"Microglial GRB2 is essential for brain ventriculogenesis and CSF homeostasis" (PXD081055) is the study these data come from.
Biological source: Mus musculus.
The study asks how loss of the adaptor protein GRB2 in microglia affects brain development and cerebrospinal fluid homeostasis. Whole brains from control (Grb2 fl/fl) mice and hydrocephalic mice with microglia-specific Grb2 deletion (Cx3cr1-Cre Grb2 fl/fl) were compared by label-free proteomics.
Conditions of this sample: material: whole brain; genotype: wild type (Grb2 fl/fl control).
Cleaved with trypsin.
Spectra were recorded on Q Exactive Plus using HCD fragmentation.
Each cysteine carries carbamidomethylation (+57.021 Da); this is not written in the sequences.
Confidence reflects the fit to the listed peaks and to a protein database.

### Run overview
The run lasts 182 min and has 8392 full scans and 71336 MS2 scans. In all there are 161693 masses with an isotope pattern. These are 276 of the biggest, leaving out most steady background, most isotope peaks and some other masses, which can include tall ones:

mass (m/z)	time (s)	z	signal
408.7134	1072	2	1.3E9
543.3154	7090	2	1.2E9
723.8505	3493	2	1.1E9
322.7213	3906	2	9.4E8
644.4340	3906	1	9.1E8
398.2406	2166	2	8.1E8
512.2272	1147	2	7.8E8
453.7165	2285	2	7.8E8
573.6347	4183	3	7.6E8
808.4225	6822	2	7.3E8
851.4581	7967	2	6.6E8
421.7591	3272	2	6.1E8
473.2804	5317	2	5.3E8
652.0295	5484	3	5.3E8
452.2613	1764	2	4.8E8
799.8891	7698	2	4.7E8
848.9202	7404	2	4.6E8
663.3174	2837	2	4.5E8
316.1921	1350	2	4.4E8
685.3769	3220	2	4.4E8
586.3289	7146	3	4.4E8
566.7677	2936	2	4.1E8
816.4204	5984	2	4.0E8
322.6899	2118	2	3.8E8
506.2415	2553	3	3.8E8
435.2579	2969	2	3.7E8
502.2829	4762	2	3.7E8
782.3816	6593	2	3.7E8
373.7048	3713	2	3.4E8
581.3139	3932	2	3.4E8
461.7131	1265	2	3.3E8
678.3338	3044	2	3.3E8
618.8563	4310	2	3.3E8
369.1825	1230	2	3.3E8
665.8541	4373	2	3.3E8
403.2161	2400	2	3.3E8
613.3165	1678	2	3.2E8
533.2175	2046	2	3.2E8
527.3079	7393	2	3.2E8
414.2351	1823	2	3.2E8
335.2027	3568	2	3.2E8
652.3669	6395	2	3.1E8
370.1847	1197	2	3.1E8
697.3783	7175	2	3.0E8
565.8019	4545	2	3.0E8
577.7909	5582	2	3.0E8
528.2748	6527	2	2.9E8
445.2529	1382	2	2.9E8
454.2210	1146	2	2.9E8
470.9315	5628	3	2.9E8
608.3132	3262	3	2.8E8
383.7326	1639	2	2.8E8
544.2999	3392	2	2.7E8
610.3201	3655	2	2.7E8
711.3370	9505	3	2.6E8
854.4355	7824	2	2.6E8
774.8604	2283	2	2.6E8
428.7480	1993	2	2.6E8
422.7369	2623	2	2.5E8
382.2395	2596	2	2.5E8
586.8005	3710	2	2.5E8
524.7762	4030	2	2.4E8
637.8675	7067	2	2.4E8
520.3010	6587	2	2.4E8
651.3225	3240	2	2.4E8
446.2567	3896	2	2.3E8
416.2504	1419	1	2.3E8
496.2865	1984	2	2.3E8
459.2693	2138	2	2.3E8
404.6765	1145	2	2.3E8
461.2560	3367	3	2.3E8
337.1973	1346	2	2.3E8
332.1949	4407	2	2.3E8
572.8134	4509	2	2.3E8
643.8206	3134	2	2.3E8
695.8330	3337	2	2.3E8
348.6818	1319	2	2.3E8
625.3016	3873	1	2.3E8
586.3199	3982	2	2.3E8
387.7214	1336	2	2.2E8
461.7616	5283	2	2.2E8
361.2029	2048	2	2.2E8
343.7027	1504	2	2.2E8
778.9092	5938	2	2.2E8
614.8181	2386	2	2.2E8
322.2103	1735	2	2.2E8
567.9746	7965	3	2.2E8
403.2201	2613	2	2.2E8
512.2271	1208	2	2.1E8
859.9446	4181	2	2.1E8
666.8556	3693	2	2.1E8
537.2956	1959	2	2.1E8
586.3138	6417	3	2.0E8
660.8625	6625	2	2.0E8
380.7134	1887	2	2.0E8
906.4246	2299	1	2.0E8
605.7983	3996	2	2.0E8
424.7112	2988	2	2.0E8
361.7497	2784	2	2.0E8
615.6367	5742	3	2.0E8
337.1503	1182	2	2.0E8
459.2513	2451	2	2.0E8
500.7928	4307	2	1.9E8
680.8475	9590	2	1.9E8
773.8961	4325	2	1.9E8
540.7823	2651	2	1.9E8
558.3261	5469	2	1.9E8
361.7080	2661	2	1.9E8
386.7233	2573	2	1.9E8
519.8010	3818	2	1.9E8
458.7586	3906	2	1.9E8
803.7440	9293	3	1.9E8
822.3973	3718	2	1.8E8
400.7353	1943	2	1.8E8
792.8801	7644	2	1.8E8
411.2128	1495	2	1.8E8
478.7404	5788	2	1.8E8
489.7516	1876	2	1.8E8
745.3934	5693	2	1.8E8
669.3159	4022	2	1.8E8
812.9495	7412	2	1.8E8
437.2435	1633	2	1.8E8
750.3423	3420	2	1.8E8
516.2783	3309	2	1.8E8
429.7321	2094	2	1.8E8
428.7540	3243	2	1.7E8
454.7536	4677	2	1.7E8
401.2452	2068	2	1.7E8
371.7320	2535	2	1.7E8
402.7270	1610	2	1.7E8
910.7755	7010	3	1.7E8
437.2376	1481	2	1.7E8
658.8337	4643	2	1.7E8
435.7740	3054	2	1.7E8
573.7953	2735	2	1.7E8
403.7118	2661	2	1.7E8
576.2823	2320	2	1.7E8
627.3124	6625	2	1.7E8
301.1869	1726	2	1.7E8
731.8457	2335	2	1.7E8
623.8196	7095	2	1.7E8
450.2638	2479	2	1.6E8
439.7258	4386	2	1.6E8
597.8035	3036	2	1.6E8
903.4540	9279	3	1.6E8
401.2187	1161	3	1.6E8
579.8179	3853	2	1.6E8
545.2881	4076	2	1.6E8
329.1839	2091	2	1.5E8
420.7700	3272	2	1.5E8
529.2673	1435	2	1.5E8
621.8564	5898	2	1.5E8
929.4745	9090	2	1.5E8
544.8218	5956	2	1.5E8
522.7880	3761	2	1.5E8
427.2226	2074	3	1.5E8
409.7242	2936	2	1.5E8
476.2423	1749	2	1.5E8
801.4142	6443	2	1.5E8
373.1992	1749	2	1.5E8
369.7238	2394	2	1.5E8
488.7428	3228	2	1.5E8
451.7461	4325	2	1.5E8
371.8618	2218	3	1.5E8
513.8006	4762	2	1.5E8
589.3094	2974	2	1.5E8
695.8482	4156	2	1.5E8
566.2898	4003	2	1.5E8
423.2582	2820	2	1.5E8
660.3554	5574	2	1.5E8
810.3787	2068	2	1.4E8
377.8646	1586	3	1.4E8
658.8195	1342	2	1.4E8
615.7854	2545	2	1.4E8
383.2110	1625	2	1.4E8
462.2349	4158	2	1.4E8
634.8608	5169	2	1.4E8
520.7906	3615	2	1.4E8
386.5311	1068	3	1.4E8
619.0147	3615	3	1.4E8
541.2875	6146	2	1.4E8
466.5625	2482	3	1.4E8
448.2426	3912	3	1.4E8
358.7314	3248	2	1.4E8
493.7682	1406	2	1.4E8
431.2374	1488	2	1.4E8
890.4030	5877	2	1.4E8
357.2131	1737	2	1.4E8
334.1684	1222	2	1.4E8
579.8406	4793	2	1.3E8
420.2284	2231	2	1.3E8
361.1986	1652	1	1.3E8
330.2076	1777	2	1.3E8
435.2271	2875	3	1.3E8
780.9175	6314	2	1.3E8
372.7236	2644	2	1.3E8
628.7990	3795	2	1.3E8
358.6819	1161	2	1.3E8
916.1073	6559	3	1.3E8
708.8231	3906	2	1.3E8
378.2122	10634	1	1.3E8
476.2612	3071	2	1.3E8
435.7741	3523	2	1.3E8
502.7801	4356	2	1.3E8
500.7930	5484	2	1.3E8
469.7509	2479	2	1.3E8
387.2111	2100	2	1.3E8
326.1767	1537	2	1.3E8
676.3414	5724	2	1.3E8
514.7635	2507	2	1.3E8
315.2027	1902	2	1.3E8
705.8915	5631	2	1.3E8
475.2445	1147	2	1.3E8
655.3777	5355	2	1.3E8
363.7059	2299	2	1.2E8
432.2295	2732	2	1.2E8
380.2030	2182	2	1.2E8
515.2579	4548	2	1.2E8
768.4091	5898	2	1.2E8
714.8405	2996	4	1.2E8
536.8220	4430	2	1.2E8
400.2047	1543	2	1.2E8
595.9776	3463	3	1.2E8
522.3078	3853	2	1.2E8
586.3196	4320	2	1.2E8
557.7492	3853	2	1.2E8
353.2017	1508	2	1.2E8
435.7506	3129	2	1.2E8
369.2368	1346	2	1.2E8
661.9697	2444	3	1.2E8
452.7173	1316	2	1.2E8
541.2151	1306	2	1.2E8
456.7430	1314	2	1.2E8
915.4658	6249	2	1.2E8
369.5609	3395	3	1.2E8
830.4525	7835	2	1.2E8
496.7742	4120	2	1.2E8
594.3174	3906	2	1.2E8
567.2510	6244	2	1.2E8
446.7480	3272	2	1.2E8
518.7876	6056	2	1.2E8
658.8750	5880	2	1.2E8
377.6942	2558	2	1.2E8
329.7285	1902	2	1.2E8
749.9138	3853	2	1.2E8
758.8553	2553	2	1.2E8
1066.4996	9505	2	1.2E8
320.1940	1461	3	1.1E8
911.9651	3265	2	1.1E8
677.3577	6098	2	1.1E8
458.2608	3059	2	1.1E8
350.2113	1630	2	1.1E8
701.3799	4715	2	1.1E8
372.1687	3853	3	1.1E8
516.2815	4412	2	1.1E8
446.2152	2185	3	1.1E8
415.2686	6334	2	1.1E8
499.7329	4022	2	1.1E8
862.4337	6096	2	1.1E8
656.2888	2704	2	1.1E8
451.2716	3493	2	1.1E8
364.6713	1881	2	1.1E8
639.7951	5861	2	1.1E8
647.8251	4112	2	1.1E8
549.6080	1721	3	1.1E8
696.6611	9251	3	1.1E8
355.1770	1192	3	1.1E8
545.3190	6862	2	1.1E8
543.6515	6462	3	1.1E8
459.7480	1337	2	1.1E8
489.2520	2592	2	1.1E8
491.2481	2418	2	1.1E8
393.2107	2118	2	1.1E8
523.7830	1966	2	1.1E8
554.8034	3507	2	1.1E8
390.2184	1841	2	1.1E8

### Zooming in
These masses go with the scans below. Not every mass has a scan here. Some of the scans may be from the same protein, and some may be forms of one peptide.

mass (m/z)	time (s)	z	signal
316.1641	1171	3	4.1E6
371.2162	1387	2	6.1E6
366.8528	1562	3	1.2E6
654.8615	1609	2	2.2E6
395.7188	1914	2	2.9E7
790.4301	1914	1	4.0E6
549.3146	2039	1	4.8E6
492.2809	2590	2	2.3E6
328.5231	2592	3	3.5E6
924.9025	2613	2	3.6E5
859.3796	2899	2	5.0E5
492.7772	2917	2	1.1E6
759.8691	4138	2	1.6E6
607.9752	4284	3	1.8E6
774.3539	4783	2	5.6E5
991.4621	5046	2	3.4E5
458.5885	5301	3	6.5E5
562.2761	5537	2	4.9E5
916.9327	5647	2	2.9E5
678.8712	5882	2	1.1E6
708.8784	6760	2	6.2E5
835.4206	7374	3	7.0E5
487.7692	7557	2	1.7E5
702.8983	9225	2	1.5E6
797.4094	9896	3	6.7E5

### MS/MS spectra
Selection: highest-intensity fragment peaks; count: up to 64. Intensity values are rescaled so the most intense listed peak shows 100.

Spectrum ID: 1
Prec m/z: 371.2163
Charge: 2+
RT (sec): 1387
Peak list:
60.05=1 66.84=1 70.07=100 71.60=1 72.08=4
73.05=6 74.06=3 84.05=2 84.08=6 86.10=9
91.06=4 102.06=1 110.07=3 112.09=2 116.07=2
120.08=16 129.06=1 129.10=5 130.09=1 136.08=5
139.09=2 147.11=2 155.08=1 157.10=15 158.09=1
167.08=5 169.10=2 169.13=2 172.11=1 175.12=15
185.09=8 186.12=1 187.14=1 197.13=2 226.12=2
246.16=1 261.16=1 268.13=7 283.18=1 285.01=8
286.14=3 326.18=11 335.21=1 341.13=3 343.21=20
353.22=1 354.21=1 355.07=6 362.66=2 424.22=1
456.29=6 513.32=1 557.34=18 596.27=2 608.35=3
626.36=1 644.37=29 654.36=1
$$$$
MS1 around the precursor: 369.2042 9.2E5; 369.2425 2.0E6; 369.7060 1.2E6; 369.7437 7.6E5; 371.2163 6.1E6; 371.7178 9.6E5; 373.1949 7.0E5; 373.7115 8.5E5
Assignment: PSTLPAR
ID confidence: fairly confident
Assignments: 175.12 y1, 246.16 y2, 343.21 y3, 456.29 y4, 557.34 y5, 644.37 y6, 185.09 b2, 286.14 b3, 158.09 y1-NH3, 326.18 y3-NH3, 626.36 y6-H2O, 167.08 b2-H2O, 268.13 b3-H2O, 157.10 a2, 169.10 internal-PA, 60.05 immonium S, 70.07 immonium P, 74.06 immonium T, 86.10 immonium L/I, 112.09 immonium R-NH3

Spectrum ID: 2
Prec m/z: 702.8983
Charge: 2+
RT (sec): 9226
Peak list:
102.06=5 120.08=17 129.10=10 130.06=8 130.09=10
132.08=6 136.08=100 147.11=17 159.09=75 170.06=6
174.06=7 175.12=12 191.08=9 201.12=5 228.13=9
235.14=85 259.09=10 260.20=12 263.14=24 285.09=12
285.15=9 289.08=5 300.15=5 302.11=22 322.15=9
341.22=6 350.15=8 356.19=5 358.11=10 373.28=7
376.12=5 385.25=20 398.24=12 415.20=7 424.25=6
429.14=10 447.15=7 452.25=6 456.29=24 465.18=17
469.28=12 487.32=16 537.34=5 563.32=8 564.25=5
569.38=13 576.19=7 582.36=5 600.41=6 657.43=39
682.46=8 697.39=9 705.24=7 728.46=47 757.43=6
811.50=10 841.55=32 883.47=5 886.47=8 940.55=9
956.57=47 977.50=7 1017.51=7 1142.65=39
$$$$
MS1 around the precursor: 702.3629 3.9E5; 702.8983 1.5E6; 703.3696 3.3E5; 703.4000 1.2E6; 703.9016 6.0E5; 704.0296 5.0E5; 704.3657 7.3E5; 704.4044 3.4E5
Assignment: VYWDLAGLNLIK
ID confidence: confident
From: T-cell immunomodulatory protein (Itfg1, Q99KW9)
Assignments: 147.11 y1, 260.20 y2, 373.28 y3, 487.32 y4, 600.41 y5, 657.43 y6, 728.46 y7, 841.55 y8, 956.57 y9, 1142.65 y10, 263.14 b2, 564.25 b4, 129.10 y1-H2O, 130.09 y1-NH3, 563.32 y10-NH3++, 235.14 a2, 228.13 internal-LN, 285.15 internal-GLN, 300.15 internal-DLA, 302.11 internal-WD, 322.15 internal-YW-CO, 341.22 internal-LNL, 350.15 internal-YW, 356.19 internal-AGLN, 398.24 internal-GLNL, 415.20 internal-WDL, 465.18 internal-YWD, 136.08 immonium Y, 159.09 immonium W

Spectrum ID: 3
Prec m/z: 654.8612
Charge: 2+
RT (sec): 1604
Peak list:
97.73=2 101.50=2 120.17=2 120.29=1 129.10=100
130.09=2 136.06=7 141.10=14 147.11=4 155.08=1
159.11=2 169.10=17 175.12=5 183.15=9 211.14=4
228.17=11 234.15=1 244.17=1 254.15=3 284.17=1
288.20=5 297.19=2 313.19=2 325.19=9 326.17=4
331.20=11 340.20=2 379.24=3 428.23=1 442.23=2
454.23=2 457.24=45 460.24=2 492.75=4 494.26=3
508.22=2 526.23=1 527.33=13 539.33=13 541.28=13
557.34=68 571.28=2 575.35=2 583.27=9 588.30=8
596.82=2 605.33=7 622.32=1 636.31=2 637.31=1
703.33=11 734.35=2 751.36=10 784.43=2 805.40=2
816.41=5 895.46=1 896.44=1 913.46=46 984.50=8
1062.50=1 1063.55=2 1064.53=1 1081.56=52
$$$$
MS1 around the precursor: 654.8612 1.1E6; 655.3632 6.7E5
Assignment: VKPAPIDQEPSK
ID confidence: confident
From: Serine--tRNA ligase, cytoplasmic (Sars1, P26638)
Assignments: 147.11 y1, 234.15 y2, 331.20 y3, 460.24 y4, 588.30 y5, 703.33 y6, 816.41 y7, 913.46 y8, 457.24 y8++, 984.50 y9, 492.75 y9++, 1081.56 y10, 541.28 y10++, 605.33 y11++, 228.17 b2, 129.10 y1-H2O, 130.09 y1-NH3, 313.19 y3-H2O, 442.23 y4-H2O, 571.28 y5-NH3, 895.46 y8-H2O, 896.44 y8-NH3, 1063.55 y10-H2O, 1064.53 y10-NH3, 596.82 y11-NH3++, 211.14 b2-NH3, 379.24 b4-NH3, 141.10 internal-PA-CO, 169.10 internal-PA, 297.19 internal-KPA, 454.23 internal-PIDQ, 494.26 internal-PAPID, 583.27 internal-PIDQE, 622.32 internal-PAPIDQ

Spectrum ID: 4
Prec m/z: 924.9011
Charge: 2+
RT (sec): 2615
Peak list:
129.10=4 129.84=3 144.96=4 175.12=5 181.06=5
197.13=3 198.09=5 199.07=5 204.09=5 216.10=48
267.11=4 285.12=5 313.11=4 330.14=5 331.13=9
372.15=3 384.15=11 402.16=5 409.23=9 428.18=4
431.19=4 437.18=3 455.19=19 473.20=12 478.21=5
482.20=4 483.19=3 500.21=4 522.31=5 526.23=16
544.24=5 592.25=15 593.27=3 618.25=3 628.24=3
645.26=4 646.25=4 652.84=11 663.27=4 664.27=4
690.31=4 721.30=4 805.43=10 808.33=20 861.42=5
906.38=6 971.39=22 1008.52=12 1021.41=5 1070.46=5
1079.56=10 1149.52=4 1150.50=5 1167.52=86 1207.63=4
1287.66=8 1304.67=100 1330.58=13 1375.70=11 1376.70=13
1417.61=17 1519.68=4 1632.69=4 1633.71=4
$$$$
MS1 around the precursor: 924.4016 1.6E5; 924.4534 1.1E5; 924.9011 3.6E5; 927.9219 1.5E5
Assignment: SQNTSYPVYSENTDDK at M+1
ID confidence: confident
From: Adenomatous polyposis coli protein (Apc, Q61315)
Assignments: 478.21 y4, 592.25 y5, 721.30 y6, 808.33 y7, 971.39 y8, 1070.46 y9, 1167.52 y10, 1330.58 y11, 1417.61 y12, 1632.69 y14, 216.10 b2, 330.14 b3, 431.19 b4, 129.10 y1-H2O, 198.09 b2-H2O, 199.07 b2-NH3, 313.11 b3-NH3, 500.21 b5-H2O, 663.27 b6-H2O, 197.13 internal-PV, 331.13 internal-SEN, 690.31 internal-PVYSEN, 664.27 b6-H2O M+1

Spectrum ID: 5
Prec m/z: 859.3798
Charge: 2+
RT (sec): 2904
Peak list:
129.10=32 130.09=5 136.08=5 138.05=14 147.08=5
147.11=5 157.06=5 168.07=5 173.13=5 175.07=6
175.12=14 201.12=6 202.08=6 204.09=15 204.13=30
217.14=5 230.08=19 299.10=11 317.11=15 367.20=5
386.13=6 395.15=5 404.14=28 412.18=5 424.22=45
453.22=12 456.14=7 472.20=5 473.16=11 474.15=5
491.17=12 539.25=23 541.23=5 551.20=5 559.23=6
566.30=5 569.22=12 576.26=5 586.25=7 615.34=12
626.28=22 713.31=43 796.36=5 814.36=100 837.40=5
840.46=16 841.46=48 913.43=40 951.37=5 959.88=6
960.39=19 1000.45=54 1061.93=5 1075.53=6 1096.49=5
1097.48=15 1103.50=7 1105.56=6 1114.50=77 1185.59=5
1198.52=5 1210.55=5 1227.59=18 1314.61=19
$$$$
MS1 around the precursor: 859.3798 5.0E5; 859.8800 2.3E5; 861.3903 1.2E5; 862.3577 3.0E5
Assignment: SSNDSLNSVTSSDGYGK
ID confidence: confident
From: Adenomatous polyposis coli protein (Apc, Q61315)
Assignments: 147.11 y1, 204.13 y2, 367.20 y3, 424.22 y4, 539.25 y5, 626.28 y6, 713.31 y7, 814.36 y8, 913.43 y9, 1000.45 y10, 1114.50 y11, 1227.59 y12, 1314.61 y13, 175.07 b2, 404.14 b4, 491.17 b5, 129.10 y1-H2O, 130.09 y1-NH3, 1096.49 y11-H2O, 1097.48 y11-NH3, 1210.55 y12-NH3, 157.06 b2-H2O, 386.13 b4-H2O, 473.16 b5-H2O, 474.15 b5-NH3, 586.25 b6-H2O, 147.08 a2, 173.13 internal-SL-CO, 201.12 internal-SL, 202.08 internal-SN, 230.08 internal-ND, 299.10 internal-SND-H2O, 317.11 internal-SND, 136.08 immonium Y

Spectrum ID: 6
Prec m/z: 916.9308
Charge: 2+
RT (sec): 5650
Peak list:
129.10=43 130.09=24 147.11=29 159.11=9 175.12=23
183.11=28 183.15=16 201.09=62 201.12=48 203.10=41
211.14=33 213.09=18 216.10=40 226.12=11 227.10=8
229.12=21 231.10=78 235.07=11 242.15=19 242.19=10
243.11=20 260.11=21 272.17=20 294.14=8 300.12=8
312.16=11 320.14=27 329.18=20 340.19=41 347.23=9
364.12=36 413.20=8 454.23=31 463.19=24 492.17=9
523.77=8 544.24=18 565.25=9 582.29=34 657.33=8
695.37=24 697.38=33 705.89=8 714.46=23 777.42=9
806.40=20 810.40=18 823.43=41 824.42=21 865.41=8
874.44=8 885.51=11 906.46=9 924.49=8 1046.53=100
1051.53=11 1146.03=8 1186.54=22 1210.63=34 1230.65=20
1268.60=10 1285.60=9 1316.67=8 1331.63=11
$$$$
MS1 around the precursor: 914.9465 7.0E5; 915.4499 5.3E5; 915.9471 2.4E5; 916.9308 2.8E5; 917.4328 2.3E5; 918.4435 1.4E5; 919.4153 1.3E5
Assignment: EVPLENQLQSM(+15.99)EVTEA
ID confidence: fairly confident
From: Serine--tRNA ligase, cytoplasmic (Sars1, P26638)
Assignments: 320.14 y3, 229.12 b2, 810.40 b7, 1051.53 b9, 1285.60 b11, 201.09 y2-H2O, 906.46 b8-NH3, 1268.60 b11-NH3, 201.12 a2

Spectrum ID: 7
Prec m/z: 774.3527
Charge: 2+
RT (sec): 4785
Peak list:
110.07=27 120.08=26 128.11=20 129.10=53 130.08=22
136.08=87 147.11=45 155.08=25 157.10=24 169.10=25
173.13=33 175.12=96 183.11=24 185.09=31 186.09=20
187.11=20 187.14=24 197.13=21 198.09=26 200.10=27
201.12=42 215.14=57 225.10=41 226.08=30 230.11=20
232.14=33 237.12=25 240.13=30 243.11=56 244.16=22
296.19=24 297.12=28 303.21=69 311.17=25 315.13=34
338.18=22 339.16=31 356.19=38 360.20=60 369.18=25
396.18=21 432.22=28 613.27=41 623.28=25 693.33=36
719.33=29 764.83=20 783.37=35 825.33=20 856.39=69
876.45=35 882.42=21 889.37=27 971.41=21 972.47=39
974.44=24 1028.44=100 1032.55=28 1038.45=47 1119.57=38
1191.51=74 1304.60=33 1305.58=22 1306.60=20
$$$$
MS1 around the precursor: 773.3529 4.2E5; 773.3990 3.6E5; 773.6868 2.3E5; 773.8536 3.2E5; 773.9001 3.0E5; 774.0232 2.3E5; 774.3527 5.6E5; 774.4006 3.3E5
Assignment: QNLYGDYAFDANR at M+1
ID confidence: confident
From: Adenomatous polyposis coli protein (Apc, Q61315)
Assignments: 175.12 y1, 360.20 y3, 693.33 y6, 856.39 y7, 971.41 y8, 1028.44 y9, 1191.51 y10, 1304.60 y11, 243.11 b2, 356.19 b3, 225.10 b2-H2O, 226.08 b2-NH3, 338.18 b3-H2O, 339.16 b3-NH3, 764.83 precursor-H2O++, 120.08 immonium F, 136.08 immonium Y

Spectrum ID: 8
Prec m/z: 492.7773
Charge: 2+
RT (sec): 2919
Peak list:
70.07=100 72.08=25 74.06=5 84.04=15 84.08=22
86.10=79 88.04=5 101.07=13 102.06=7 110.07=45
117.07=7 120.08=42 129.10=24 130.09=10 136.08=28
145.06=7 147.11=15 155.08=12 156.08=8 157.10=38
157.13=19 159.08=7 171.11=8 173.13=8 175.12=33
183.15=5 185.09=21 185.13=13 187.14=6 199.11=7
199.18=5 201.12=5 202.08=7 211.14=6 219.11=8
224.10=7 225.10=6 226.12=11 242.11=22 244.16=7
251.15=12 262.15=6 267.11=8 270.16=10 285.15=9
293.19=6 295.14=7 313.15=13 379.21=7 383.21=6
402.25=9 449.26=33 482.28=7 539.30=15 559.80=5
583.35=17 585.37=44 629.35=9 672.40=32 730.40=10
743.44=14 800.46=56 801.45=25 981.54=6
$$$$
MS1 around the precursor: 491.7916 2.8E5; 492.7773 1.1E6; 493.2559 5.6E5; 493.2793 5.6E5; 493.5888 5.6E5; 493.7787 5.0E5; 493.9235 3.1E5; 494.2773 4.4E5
Assignment: SPGASPLLSR
ID confidence: confident
From: La-related protein 6 (Larp6, Q8BN59)
Assignments: 175.12 y1, 262.15 y2, 585.37 y5, 293.19 y5++, 672.40 y6, 743.44 y7, 800.46 y8, 449.26 y9++, 185.09 b2, 242.11 b3, 313.15 b4, 224.10 b3-H2O, 295.14 b4-H2O, 157.10 a2, 285.15 a4, 155.08 internal-PG, 159.08 internal-AS, 173.13 internal-LS-CO, 183.15 internal-PL-CO, 201.12 internal-LS, 211.14 internal-PL, 226.12 internal-PGA, 70.07 immonium P, 86.10 immonium L/I

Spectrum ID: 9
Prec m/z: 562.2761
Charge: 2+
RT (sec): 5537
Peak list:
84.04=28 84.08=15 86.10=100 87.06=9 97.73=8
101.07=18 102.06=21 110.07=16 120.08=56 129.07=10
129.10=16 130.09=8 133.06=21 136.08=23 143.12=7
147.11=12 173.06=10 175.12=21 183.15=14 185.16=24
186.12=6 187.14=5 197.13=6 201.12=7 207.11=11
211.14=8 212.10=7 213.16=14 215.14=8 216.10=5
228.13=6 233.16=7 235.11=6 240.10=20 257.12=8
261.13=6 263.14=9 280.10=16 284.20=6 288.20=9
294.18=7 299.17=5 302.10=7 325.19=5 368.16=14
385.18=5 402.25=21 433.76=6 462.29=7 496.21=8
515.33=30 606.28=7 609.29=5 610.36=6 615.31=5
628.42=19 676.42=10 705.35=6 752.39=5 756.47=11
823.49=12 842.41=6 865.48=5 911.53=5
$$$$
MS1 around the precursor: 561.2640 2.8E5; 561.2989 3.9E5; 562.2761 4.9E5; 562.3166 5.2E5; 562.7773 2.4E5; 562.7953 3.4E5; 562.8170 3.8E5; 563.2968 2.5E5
Assignment: FSPLTANLM(+15.99)N
ID confidence: doubtful
From: ATP synthase peripheral stalk subunit OSCP, mitochondrial (Atp5po, Q9DB20), if the peptide is right
Assignments: 133.06 y1, 280.10 y2, 235.11 b2, 216.10 y2-CH4SO, 615.31 y6-CH4SO, 207.11 a2, 299.17 internal-ANL, 610.36 internal-PLTANL, 86.10 immonium L/I, 87.06 immonium N, 120.08 immonium F

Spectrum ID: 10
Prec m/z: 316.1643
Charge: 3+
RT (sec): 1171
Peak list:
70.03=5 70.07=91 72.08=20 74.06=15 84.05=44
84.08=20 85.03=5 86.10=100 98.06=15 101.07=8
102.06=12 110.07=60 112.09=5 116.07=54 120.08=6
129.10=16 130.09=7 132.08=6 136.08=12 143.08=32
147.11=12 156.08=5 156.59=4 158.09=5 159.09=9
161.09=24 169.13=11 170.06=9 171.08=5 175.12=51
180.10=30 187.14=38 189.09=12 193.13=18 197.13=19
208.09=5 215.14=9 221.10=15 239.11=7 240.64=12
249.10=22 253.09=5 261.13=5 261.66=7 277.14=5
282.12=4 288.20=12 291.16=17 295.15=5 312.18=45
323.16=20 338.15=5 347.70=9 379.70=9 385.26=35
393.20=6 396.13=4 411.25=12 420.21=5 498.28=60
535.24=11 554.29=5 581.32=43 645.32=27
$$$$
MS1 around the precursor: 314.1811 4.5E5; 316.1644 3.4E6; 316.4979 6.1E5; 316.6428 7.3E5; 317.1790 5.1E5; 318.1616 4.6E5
Assignment: STIM(+15.99)SVHR
ID confidence: confident
From: ATP synthase peripheral stalk subunit OSCP, mitochondrial (Atp5po, Q9DB20)
Assignments: 175.12 y1, 312.18 y2, 156.59 y2++, 411.25 y3, 498.28 y4, 645.32 y5, 323.16 y5++, 379.70 y6++, 189.09 b2, 158.09 y1-NH3, 295.15 y2-NH3, 240.64 y4-H2O++, 581.32 y5-CH4SO, 291.16 y5-CH4SO++, 347.70 y6-CH4SO++, 171.08 b2-H2O, 161.09 a2, 72.08 immonium V, 74.06 immonium T, 86.10 immonium L/I, 110.07 immonium H, 112.09 immonium R-NH3

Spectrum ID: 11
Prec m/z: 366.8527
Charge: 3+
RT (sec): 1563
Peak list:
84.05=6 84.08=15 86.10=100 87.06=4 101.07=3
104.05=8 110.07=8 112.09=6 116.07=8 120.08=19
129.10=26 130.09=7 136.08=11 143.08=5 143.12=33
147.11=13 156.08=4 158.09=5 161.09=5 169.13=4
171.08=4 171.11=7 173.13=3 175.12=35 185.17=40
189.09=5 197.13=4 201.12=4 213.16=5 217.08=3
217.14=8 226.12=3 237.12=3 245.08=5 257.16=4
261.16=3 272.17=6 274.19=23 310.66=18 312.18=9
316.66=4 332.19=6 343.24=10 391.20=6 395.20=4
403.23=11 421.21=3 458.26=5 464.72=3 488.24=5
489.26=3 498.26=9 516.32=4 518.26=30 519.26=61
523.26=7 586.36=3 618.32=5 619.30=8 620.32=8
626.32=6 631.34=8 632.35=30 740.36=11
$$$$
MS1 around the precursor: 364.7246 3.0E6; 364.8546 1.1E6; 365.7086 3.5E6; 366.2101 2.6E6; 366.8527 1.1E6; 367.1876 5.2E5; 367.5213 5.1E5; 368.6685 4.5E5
Assignment: AVSTNQWHR
ID confidence: confident
From: SEC23-interacting protein (Sec23ip, G3X928)
Assignments: 175.12 y1, 312.18 y2, 498.26 y3, 626.32 y4, 740.36 y5, 421.21 y6++, 464.72 y7++, 171.11 b2, 158.09 y1-NH3, 143.12 a2, 84.05 immonium Q-NH3, 87.06 immonium N, 101.07 immonium Q, 110.07 immonium H, 112.09 immonium R-NH3

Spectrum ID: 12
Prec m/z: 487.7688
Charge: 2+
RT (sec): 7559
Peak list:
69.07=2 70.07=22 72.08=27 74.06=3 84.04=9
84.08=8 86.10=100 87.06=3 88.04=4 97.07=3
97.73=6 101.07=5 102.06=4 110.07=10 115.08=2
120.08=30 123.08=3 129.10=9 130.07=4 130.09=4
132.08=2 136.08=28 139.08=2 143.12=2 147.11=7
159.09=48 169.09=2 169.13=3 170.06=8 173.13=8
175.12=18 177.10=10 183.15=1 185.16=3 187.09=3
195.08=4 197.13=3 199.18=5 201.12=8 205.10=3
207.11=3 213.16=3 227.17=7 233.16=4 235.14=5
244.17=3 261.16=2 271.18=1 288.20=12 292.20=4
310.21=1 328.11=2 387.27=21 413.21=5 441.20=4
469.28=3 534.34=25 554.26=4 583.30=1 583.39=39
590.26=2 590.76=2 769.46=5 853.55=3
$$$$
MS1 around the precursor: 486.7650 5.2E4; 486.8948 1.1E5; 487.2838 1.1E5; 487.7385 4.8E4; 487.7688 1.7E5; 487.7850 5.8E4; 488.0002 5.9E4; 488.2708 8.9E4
Assignment: (-17.03)-QTDLFVLR
ID confidence: confident
From: T-cell immunomodulatory protein (Itfg1, Q99KW9)
Assignments: 175.12 y1, 288.20 y2, 387.27 y3, 534.34 y4, 328.11 b3, 441.20 b4, 271.18 y2-NH3, 195.08 b2-H2O, 84.04 a1, 413.21 a4, 185.16 internal-VL-CO, 213.16 internal-VL, 233.16 internal-LF-CO, 261.16 internal-LF, 72.08 immonium V, 74.06 immonium T, 86.10 immonium L/I, 88.04 immonium D, 101.07 immonium Q, 120.08 immonium F

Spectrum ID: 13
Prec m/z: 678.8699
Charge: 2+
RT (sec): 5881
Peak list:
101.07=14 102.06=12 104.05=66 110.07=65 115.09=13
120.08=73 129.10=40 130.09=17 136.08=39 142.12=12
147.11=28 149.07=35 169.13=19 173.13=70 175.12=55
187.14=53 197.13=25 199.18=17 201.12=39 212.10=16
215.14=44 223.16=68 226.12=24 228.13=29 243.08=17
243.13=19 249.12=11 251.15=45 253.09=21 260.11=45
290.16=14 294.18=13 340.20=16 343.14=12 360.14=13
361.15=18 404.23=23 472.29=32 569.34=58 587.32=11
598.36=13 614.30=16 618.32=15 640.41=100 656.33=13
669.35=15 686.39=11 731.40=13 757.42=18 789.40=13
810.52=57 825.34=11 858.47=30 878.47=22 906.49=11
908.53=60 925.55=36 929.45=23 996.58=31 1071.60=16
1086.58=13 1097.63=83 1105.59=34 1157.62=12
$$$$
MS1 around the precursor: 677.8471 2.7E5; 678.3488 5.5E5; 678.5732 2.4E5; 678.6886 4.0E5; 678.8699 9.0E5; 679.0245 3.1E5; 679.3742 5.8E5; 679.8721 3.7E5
Assignment: MQTADGLPVGVLR
ID confidence: confident
From: La-related protein 6 (Larp6, Q8BN59)
Assignments: 175.12 y1, 640.41 y6, 810.52 y8, 925.55 y9, 996.58 y10, 1097.63 y11, 260.11 b2, 361.15 b3, 243.08 b2-NH3, 343.14 b3-H2O, 101.07 immonium Q, 104.05 immonium M
Probable second peptide in the scan: SLADLTAVDVPTR (2+), giving 201.12 b2, 472.29 y4, 587.32 y5, 757.42 y7, 858.47 y8, 1086.58 y10, 1157.62 y11

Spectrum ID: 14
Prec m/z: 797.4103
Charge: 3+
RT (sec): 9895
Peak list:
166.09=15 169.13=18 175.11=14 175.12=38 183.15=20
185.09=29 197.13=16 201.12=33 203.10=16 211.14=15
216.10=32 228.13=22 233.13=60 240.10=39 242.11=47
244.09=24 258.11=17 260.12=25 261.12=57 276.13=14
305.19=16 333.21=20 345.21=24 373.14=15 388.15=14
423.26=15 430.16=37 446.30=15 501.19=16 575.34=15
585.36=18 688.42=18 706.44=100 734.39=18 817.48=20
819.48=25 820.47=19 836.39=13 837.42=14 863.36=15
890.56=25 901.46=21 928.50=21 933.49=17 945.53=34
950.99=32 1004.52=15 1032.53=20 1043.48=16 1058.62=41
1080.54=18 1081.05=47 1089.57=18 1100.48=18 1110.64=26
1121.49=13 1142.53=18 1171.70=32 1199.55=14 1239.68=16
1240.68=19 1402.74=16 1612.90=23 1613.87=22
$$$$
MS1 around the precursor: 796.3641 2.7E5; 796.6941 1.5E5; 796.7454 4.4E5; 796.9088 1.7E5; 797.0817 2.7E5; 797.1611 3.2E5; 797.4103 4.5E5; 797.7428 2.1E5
Assignment: (+42.01)-SQDGASQFQEVILQELELSVK
ID confidence: confident
From: UTP--glucose-1-phosphate uridylyltransferase (Ugp2, Q91ZJ5)
Assignments: 333.21 y3, 446.30 y4, 575.34 y5, 688.42 y6, 817.48 y7, 945.53 y8, 1058.62 y9, 1171.70 y10, 258.11 b2, 373.14 b3, 430.16 b4, 501.19 b5, 863.36 b8, 928.50 y8-NH3, 240.10 b2-H2O, 216.10 internal-GAS, 244.09 internal-DGA

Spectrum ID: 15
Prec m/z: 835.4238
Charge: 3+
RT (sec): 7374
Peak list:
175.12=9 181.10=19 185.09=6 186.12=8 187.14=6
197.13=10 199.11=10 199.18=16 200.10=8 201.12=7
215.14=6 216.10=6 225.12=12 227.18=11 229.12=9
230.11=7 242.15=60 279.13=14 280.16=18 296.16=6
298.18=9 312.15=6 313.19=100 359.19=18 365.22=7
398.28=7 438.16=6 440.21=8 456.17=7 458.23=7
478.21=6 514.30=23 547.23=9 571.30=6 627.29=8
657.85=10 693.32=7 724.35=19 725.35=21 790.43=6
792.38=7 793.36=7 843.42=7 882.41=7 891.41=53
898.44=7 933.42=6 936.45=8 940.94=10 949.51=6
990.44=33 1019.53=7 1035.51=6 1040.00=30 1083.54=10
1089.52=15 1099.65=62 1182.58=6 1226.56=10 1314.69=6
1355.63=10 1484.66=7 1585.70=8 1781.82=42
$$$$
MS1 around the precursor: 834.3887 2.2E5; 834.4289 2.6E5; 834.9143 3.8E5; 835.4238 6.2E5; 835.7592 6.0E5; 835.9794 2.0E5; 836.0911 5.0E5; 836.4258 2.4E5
Assignment: unidentified

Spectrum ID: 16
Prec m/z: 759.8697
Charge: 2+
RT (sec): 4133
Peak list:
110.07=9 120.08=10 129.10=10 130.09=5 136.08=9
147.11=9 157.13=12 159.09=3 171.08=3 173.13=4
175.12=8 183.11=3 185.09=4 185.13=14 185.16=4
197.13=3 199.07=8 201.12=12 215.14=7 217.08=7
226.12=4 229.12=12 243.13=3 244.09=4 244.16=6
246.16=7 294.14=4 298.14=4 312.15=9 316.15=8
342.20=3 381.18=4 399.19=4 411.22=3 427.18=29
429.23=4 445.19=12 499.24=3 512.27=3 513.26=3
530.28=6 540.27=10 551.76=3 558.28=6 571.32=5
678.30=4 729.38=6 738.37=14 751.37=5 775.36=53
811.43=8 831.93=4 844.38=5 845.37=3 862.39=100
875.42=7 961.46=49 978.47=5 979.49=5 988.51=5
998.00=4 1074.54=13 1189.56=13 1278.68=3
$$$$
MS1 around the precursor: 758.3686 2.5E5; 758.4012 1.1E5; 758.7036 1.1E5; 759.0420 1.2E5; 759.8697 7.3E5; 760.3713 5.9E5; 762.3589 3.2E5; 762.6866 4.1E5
Assignment: ESLDLVSPSSEEAR
ID confidence: confident
From: Isoform 2 of 1-phosphatidylinositol 4,5-bisphosphate phosphodiesterase eta-2 (Plch2, A2AP18-2) (or a close relative)
Assignments: 175.12 y1, 246.16 y2, 678.30 y6, 775.36 y7, 862.39 y8, 961.46 y9, 1074.54 y10, 1189.56 y11, 217.08 b2, 445.19 b4, 558.28 b5, 844.38 y8-H2O, 845.37 y8-NH3, 199.07 b2-H2O, 312.15 b3-H2O, 427.18 b4-H2O, 540.27 b5-H2O, 530.28 a5, 173.13 internal-SL-CO, 183.11 internal-SL-H2O, 185.09 internal-SP, 201.12 internal-SL, 229.12 internal-LD, 298.14 internal-SLD-H2O, 316.15 internal-SLD, 342.20 internal-LDL, 429.23 internal-SLDL

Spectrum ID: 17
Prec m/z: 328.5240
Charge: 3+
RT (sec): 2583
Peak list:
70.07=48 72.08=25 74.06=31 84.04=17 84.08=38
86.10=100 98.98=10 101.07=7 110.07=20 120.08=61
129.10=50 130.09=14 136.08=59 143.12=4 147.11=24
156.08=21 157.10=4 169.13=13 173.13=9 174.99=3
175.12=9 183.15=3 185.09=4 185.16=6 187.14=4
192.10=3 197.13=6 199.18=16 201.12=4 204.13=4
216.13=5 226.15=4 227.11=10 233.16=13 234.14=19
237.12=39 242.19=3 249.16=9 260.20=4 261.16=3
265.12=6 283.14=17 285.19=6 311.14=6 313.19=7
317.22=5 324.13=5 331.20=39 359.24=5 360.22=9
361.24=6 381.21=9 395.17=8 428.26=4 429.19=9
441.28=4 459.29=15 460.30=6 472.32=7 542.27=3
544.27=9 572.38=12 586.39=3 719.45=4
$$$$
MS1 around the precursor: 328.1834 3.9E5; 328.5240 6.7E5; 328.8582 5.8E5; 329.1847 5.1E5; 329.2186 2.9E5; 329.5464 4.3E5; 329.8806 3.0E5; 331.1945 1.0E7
Assignment: TYFLKPSK
ID confidence: confident
From: Protein NipSnap homolog 3B (Nipsnap3b, Q9CQE1)
Assignments: 147.11 y1, 74.06 y1++, 234.14 y2, 331.20 y3, 459.29 y4, 572.38 y5, 719.45 y6, 360.22 y6++, 265.12 b2, 129.10 y1-H2O, 130.09 y1-NH3, 216.13 y2-H2O, 313.19 y3-H2O, 157.10 y3-H2O++, 441.28 y4-H2O, 237.12 a2, 185.09 internal-PS, 226.15 internal-KP, 233.16 internal-FL-CO, 242.19 internal-LK, 261.16 internal-FL, 283.14 internal-YF-CO, 311.14 internal-YF, 70.07 immonium P, 84.08 immonium K-NH3, 86.10 immonium L/I, 120.08 immonium F, 136.08 immonium Y

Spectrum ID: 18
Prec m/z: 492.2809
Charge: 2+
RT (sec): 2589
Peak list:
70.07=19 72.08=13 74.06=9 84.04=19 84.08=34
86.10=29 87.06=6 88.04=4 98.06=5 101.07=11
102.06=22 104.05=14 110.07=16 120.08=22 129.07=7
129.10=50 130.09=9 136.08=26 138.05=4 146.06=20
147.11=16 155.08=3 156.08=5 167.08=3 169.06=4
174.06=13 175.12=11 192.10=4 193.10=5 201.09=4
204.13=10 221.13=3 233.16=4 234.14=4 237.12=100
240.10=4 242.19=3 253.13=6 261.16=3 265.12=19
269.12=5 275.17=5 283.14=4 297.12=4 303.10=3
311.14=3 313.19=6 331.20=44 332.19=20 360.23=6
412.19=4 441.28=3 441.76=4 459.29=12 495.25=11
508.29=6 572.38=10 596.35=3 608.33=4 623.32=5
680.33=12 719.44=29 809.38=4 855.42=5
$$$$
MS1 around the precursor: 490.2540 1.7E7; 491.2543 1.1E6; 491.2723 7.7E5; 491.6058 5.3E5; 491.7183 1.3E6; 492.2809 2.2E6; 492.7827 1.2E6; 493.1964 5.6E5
Same neutral mass as scan 17, in a different charge state and at about the same time. Recurring here: that scan's b2, y1, y2, y3, y4, y5, y6 and y6++.
Assignment: TYFLKPSK
ID confidence: confident
From: Protein NipSnap homolog 3B (Nipsnap3b, Q9CQE1)
Assignments: 147.11 y1, 234.14 y2, 331.20 y3, 459.29 y4, 572.38 y5, 719.44 y6, 360.23 y6++, 441.76 y7++, 265.12 b2, 412.19 b3, 129.10 y1-H2O, 130.09 y1-NH3, 313.19 y3-H2O, 441.28 y4-H2O, 74.06 a1, 237.12 a2, 233.16 internal-FL-CO, 242.19 internal-LK, 261.16 internal-FL, 283.14 internal-YF-CO, 311.14 internal-YF, 70.07 immonium P, 84.08 immonium K-NH3, 86.10 immonium L/I, 120.08 immonium F, 136.08 immonium Y

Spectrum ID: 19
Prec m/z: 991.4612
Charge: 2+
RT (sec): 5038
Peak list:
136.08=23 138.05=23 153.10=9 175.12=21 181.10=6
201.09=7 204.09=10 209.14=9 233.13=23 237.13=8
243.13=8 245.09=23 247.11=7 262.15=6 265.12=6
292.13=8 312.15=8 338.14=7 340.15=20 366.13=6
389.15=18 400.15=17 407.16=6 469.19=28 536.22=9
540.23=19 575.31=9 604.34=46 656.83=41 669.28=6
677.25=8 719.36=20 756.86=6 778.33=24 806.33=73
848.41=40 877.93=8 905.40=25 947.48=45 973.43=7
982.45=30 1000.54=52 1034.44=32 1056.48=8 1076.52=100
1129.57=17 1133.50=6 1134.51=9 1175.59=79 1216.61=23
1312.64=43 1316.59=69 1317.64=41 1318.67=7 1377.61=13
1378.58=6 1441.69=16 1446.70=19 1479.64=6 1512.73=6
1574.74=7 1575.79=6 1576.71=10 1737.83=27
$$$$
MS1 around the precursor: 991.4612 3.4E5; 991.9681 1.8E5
Assignment: PM(+15.99)YQETSEPSLQALESR
ID confidence: confident
From: a variant or close relative of Aminoacyl tRNA synthase complex-interacting multifunctional protein 2 (Aimp2, Q8R010)
Assignments: 175.12 y1, 262.15 y2, 575.31 y5, 1000.54 y9, 1129.57 y10, 1216.61 y11, 1317.64 y12, 1446.70 y13, 1574.74 y14, 1737.83 y15, 245.09 b2, 536.22 b4, 181.10 b2-CH4SO, 982.45 precursor-H2O++, 136.08 immonium Y
Probable second peptide in the scan: EYNPYPYSDTINTYDK (2+), giving 407.16 b3, 1056.48 y9, 1316.59 y11, 1576.71 y13

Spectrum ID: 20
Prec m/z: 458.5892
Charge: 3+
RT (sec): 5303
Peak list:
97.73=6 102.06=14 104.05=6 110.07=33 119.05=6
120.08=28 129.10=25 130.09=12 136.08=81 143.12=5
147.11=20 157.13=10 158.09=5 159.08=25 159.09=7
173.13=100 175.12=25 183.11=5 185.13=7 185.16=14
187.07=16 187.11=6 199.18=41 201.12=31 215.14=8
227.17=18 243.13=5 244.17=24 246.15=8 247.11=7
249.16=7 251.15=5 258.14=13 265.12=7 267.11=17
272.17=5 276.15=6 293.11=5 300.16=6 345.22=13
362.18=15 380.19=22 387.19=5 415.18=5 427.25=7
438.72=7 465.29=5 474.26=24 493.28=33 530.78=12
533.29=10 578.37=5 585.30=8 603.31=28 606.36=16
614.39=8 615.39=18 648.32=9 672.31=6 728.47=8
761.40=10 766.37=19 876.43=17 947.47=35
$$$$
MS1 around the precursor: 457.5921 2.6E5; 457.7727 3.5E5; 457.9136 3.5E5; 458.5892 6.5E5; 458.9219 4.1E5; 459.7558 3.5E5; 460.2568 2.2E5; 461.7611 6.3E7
Assignment: SLLLADLDKEEK
ID confidence: confident
From: Adenomatous polyposis coli protein (Apc, Q61315)
Assignments: 147.11 y1, 276.15 y2, 533.29 y4, 648.32 y5, 761.40 y6, 876.43 y7, 438.72 y7++, 947.47 y8, 530.78 y9++, 201.12 b2, 129.10 y1-H2O, 130.09 y1-NH3, 258.14 y2-H2O, 387.19 y3-H2O, 183.11 b2-H2O, 173.13 a2, 300.16 internal-LAD, 415.18 internal-ADLD, 102.06 immonium E
Probable second peptide in the scan: HELLIYEEVAR (3+), giving 175.12 y1, 246.15 y2, 267.11 b2, 345.22 y3, 380.19 b3, 474.26 y4, 493.28 b4, 603.31 y5, 606.36 b5, 766.37 y6

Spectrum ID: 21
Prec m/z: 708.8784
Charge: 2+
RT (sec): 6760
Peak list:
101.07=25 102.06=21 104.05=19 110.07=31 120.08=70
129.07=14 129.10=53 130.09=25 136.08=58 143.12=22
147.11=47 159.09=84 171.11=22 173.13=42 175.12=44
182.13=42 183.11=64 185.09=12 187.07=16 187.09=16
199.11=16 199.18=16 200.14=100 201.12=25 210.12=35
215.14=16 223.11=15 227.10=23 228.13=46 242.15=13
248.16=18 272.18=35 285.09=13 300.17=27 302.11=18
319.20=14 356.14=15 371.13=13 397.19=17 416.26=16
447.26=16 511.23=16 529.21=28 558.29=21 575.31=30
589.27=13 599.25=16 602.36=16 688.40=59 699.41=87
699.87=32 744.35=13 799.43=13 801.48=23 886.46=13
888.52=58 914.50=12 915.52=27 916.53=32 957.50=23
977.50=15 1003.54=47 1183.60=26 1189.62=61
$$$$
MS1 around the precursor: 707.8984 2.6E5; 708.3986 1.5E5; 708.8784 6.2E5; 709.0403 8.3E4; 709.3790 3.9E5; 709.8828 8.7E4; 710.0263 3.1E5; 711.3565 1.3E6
Assignment: QVWDSIIQQATK
ID confidence: confident
From: Exportin-1 (Xpo1, Q6P5F9)
Assignments: 147.11 y1, 248.16 y2, 319.20 y3, 447.26 y4, 575.31 y5, 688.40 y6, 801.48 y7, 888.52 y8, 1003.54 y9, 1189.62 y10, 228.13 b2, 129.10 y1-H2O, 130.09 y1-NH3, 558.29 y5-NH3, 210.12 b2-H2O, 397.19 b3-NH3, 511.23 b4-H2O, 599.25 b5-NH3, 101.07 a1, 200.14 a2, 699.87 precursor-H2O++, 173.13 internal-SI-CO, 183.11 internal-SI-H2O, 201.12 internal-SI, 242.15 internal-IQ, 302.11 internal-WD, 159.09 immonium W

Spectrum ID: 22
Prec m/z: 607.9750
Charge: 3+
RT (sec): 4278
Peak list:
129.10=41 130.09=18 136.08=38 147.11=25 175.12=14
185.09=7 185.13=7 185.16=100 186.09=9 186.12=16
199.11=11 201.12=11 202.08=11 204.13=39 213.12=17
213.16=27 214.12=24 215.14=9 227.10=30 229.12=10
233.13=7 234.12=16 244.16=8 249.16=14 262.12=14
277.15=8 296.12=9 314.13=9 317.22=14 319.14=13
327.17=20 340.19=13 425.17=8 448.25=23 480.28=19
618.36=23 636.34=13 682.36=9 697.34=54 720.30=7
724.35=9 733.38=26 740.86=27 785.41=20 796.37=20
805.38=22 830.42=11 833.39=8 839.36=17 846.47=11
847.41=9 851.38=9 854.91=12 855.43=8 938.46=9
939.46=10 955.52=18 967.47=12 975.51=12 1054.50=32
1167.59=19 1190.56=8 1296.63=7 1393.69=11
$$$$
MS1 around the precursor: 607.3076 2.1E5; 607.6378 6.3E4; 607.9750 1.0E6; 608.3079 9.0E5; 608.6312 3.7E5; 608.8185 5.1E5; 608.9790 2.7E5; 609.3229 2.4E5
Assignment: IVESPELSKDEDYLGK
ID confidence: confident
From: SEC23-interacting protein (Sec23ip, G3X928)
Assignments: 147.11 y1, 204.13 y2, 317.22 y3, 480.28 y4, 724.35 y6, 967.47 y8, 1054.50 y9, 1167.59 y10, 1296.63 y11, 1393.69 y12, 697.34 y12++, 740.86 y13++, 805.38 y14++, 854.91 y15++, 213.16 b2, 129.10 y1-H2O, 130.09 y1-NH3, 186.12 y2-H2O, 796.37 y14-H2O++, 185.16 a2, 185.09 internal-SP, 199.11 internal-PE-CO, 201.12 internal-LS, 227.10 internal-PE, 229.12 internal-VE, 249.16 internal-YL-CO, 277.15 internal-YL, 296.12 internal-ESP-H2O, 314.13 internal-ESP, 340.19 internal-PEL, 136.08 immonium Y

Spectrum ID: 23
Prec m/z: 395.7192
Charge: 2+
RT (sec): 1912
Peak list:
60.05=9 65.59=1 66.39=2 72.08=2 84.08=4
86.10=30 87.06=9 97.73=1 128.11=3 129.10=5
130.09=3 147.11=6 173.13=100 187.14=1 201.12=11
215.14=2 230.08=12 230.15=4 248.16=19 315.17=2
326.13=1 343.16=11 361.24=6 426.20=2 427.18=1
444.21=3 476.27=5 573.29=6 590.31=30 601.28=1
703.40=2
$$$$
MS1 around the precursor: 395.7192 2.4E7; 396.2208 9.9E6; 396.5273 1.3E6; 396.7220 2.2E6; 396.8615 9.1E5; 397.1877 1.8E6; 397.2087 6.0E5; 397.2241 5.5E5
Assignment: SLNDITK
ID confidence: confident
From: ATP synthase peripheral stalk subunit OSCP, mitochondrial (Atp5po, Q9DB20)
Assignments: 147.11 y1, 248.16 y2, 361.24 y3, 476.27 y4, 590.31 y5, 703.40 y6, 201.12 b2, 315.17 b3, 129.10 y1-H2O, 130.09 y1-NH3, 230.15 y2-H2O, 573.29 y5-NH3, 60.05 a1, 173.13 a2, 187.14 internal-IT-CO, 215.14 internal-IT, 230.08 internal-ND, 343.16 internal-LND, 444.21 internal-NDIT, 84.08 immonium K-NH3, 86.10 immonium L/I, 87.06 immonium N

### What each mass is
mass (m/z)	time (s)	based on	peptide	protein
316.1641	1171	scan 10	STIM(+15.99)SVHR	Atp5po
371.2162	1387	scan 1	PSTLPAR	-
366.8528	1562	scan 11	AVSTNQWHR	Sec23ip
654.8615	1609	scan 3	VKPAPIDQEPSK	Sars1
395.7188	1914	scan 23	SLNDITK	Atp5po
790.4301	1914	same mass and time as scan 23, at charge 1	SLNDITK	Atp5po
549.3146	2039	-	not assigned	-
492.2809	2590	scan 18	TYFLKPSK	Nipsnap3b
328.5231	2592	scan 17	TYFLKPSK	Nipsnap3b
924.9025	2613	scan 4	SQNTSYPVYSENTDDK at M+1	Apc
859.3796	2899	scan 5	SSNDSLNSVTSSDGYGK	Apc
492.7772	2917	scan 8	SPGASPLLSR	Larp6
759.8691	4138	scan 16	ESLDLVSPSSEEAR	Plch2 (or a close relative)
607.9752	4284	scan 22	IVESPELSKDEDYLGK	Sec23ip
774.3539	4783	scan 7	QNLYGDYAFDANR at M+1	Apc
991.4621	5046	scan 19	PM(+15.99)YQETSEPSLQALESR	a variant or close relative of Aimp2
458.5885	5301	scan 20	SLLLADLDKEEK	Apc
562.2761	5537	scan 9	FSPLTANLM(+15.99)N (only a guess)	Atp5po, if the peptide is right
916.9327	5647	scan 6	EVPLENQLQSM(+15.99)EVTEA	Sars1
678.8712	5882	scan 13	MQTADGLPVGVLR	Larp6
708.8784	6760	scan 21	QVWDSIIQQATK	Xpo1
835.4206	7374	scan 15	not assigned	-
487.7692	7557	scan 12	(-17.03)-QTDLFVLR	Itfg1
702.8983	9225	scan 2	VYWDLAGLNLIK	Itfg1
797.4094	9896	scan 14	(+42.01)-SQDGASQFQEVILQELELSVK	Ugp2

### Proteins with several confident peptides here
- Scans 2 and 12: 2 peptides of T-cell immunomodulatory protein (Itfg1, Q99KW9). These scans cover residues 60-67 and 381-392 of its 610 residues.
- Scans 3 and 6: 2 peptides of Serine--tRNA ligase, cytoplasmic (Sars1, P26638). These scans cover residues 471-482 and 497-512 of its 512 residues.
- Scans 4, 5, 7 and 20: 4 peptides of Adenomatous polyposis coli protein (Apc, Q61315). These scans cover residues 140-151, 791-803, 957-973 and 1068-1083 of its 2845 residues.
- Scans 8 and 13: 2 peptides of La-related protein 6 (Larp6, Q8BN59). These scans cover residues 447-456 and 458-470 of its 492 residues.
- Scans 10 and 23: 2 peptides of ATP synthase peripheral stalk subunit OSCP, mitochondrial (Atp5po, Q9DB20). These scans cover residues 91-97 and 129-136 of its 213 residues. Scan 9 may belong here too.
- Scans 11 and 22: 2 peptides of SEC23-interacting protein (Sec23ip, G3X928). These scans cover residues 369-377 and 921-936 of its 998 residues.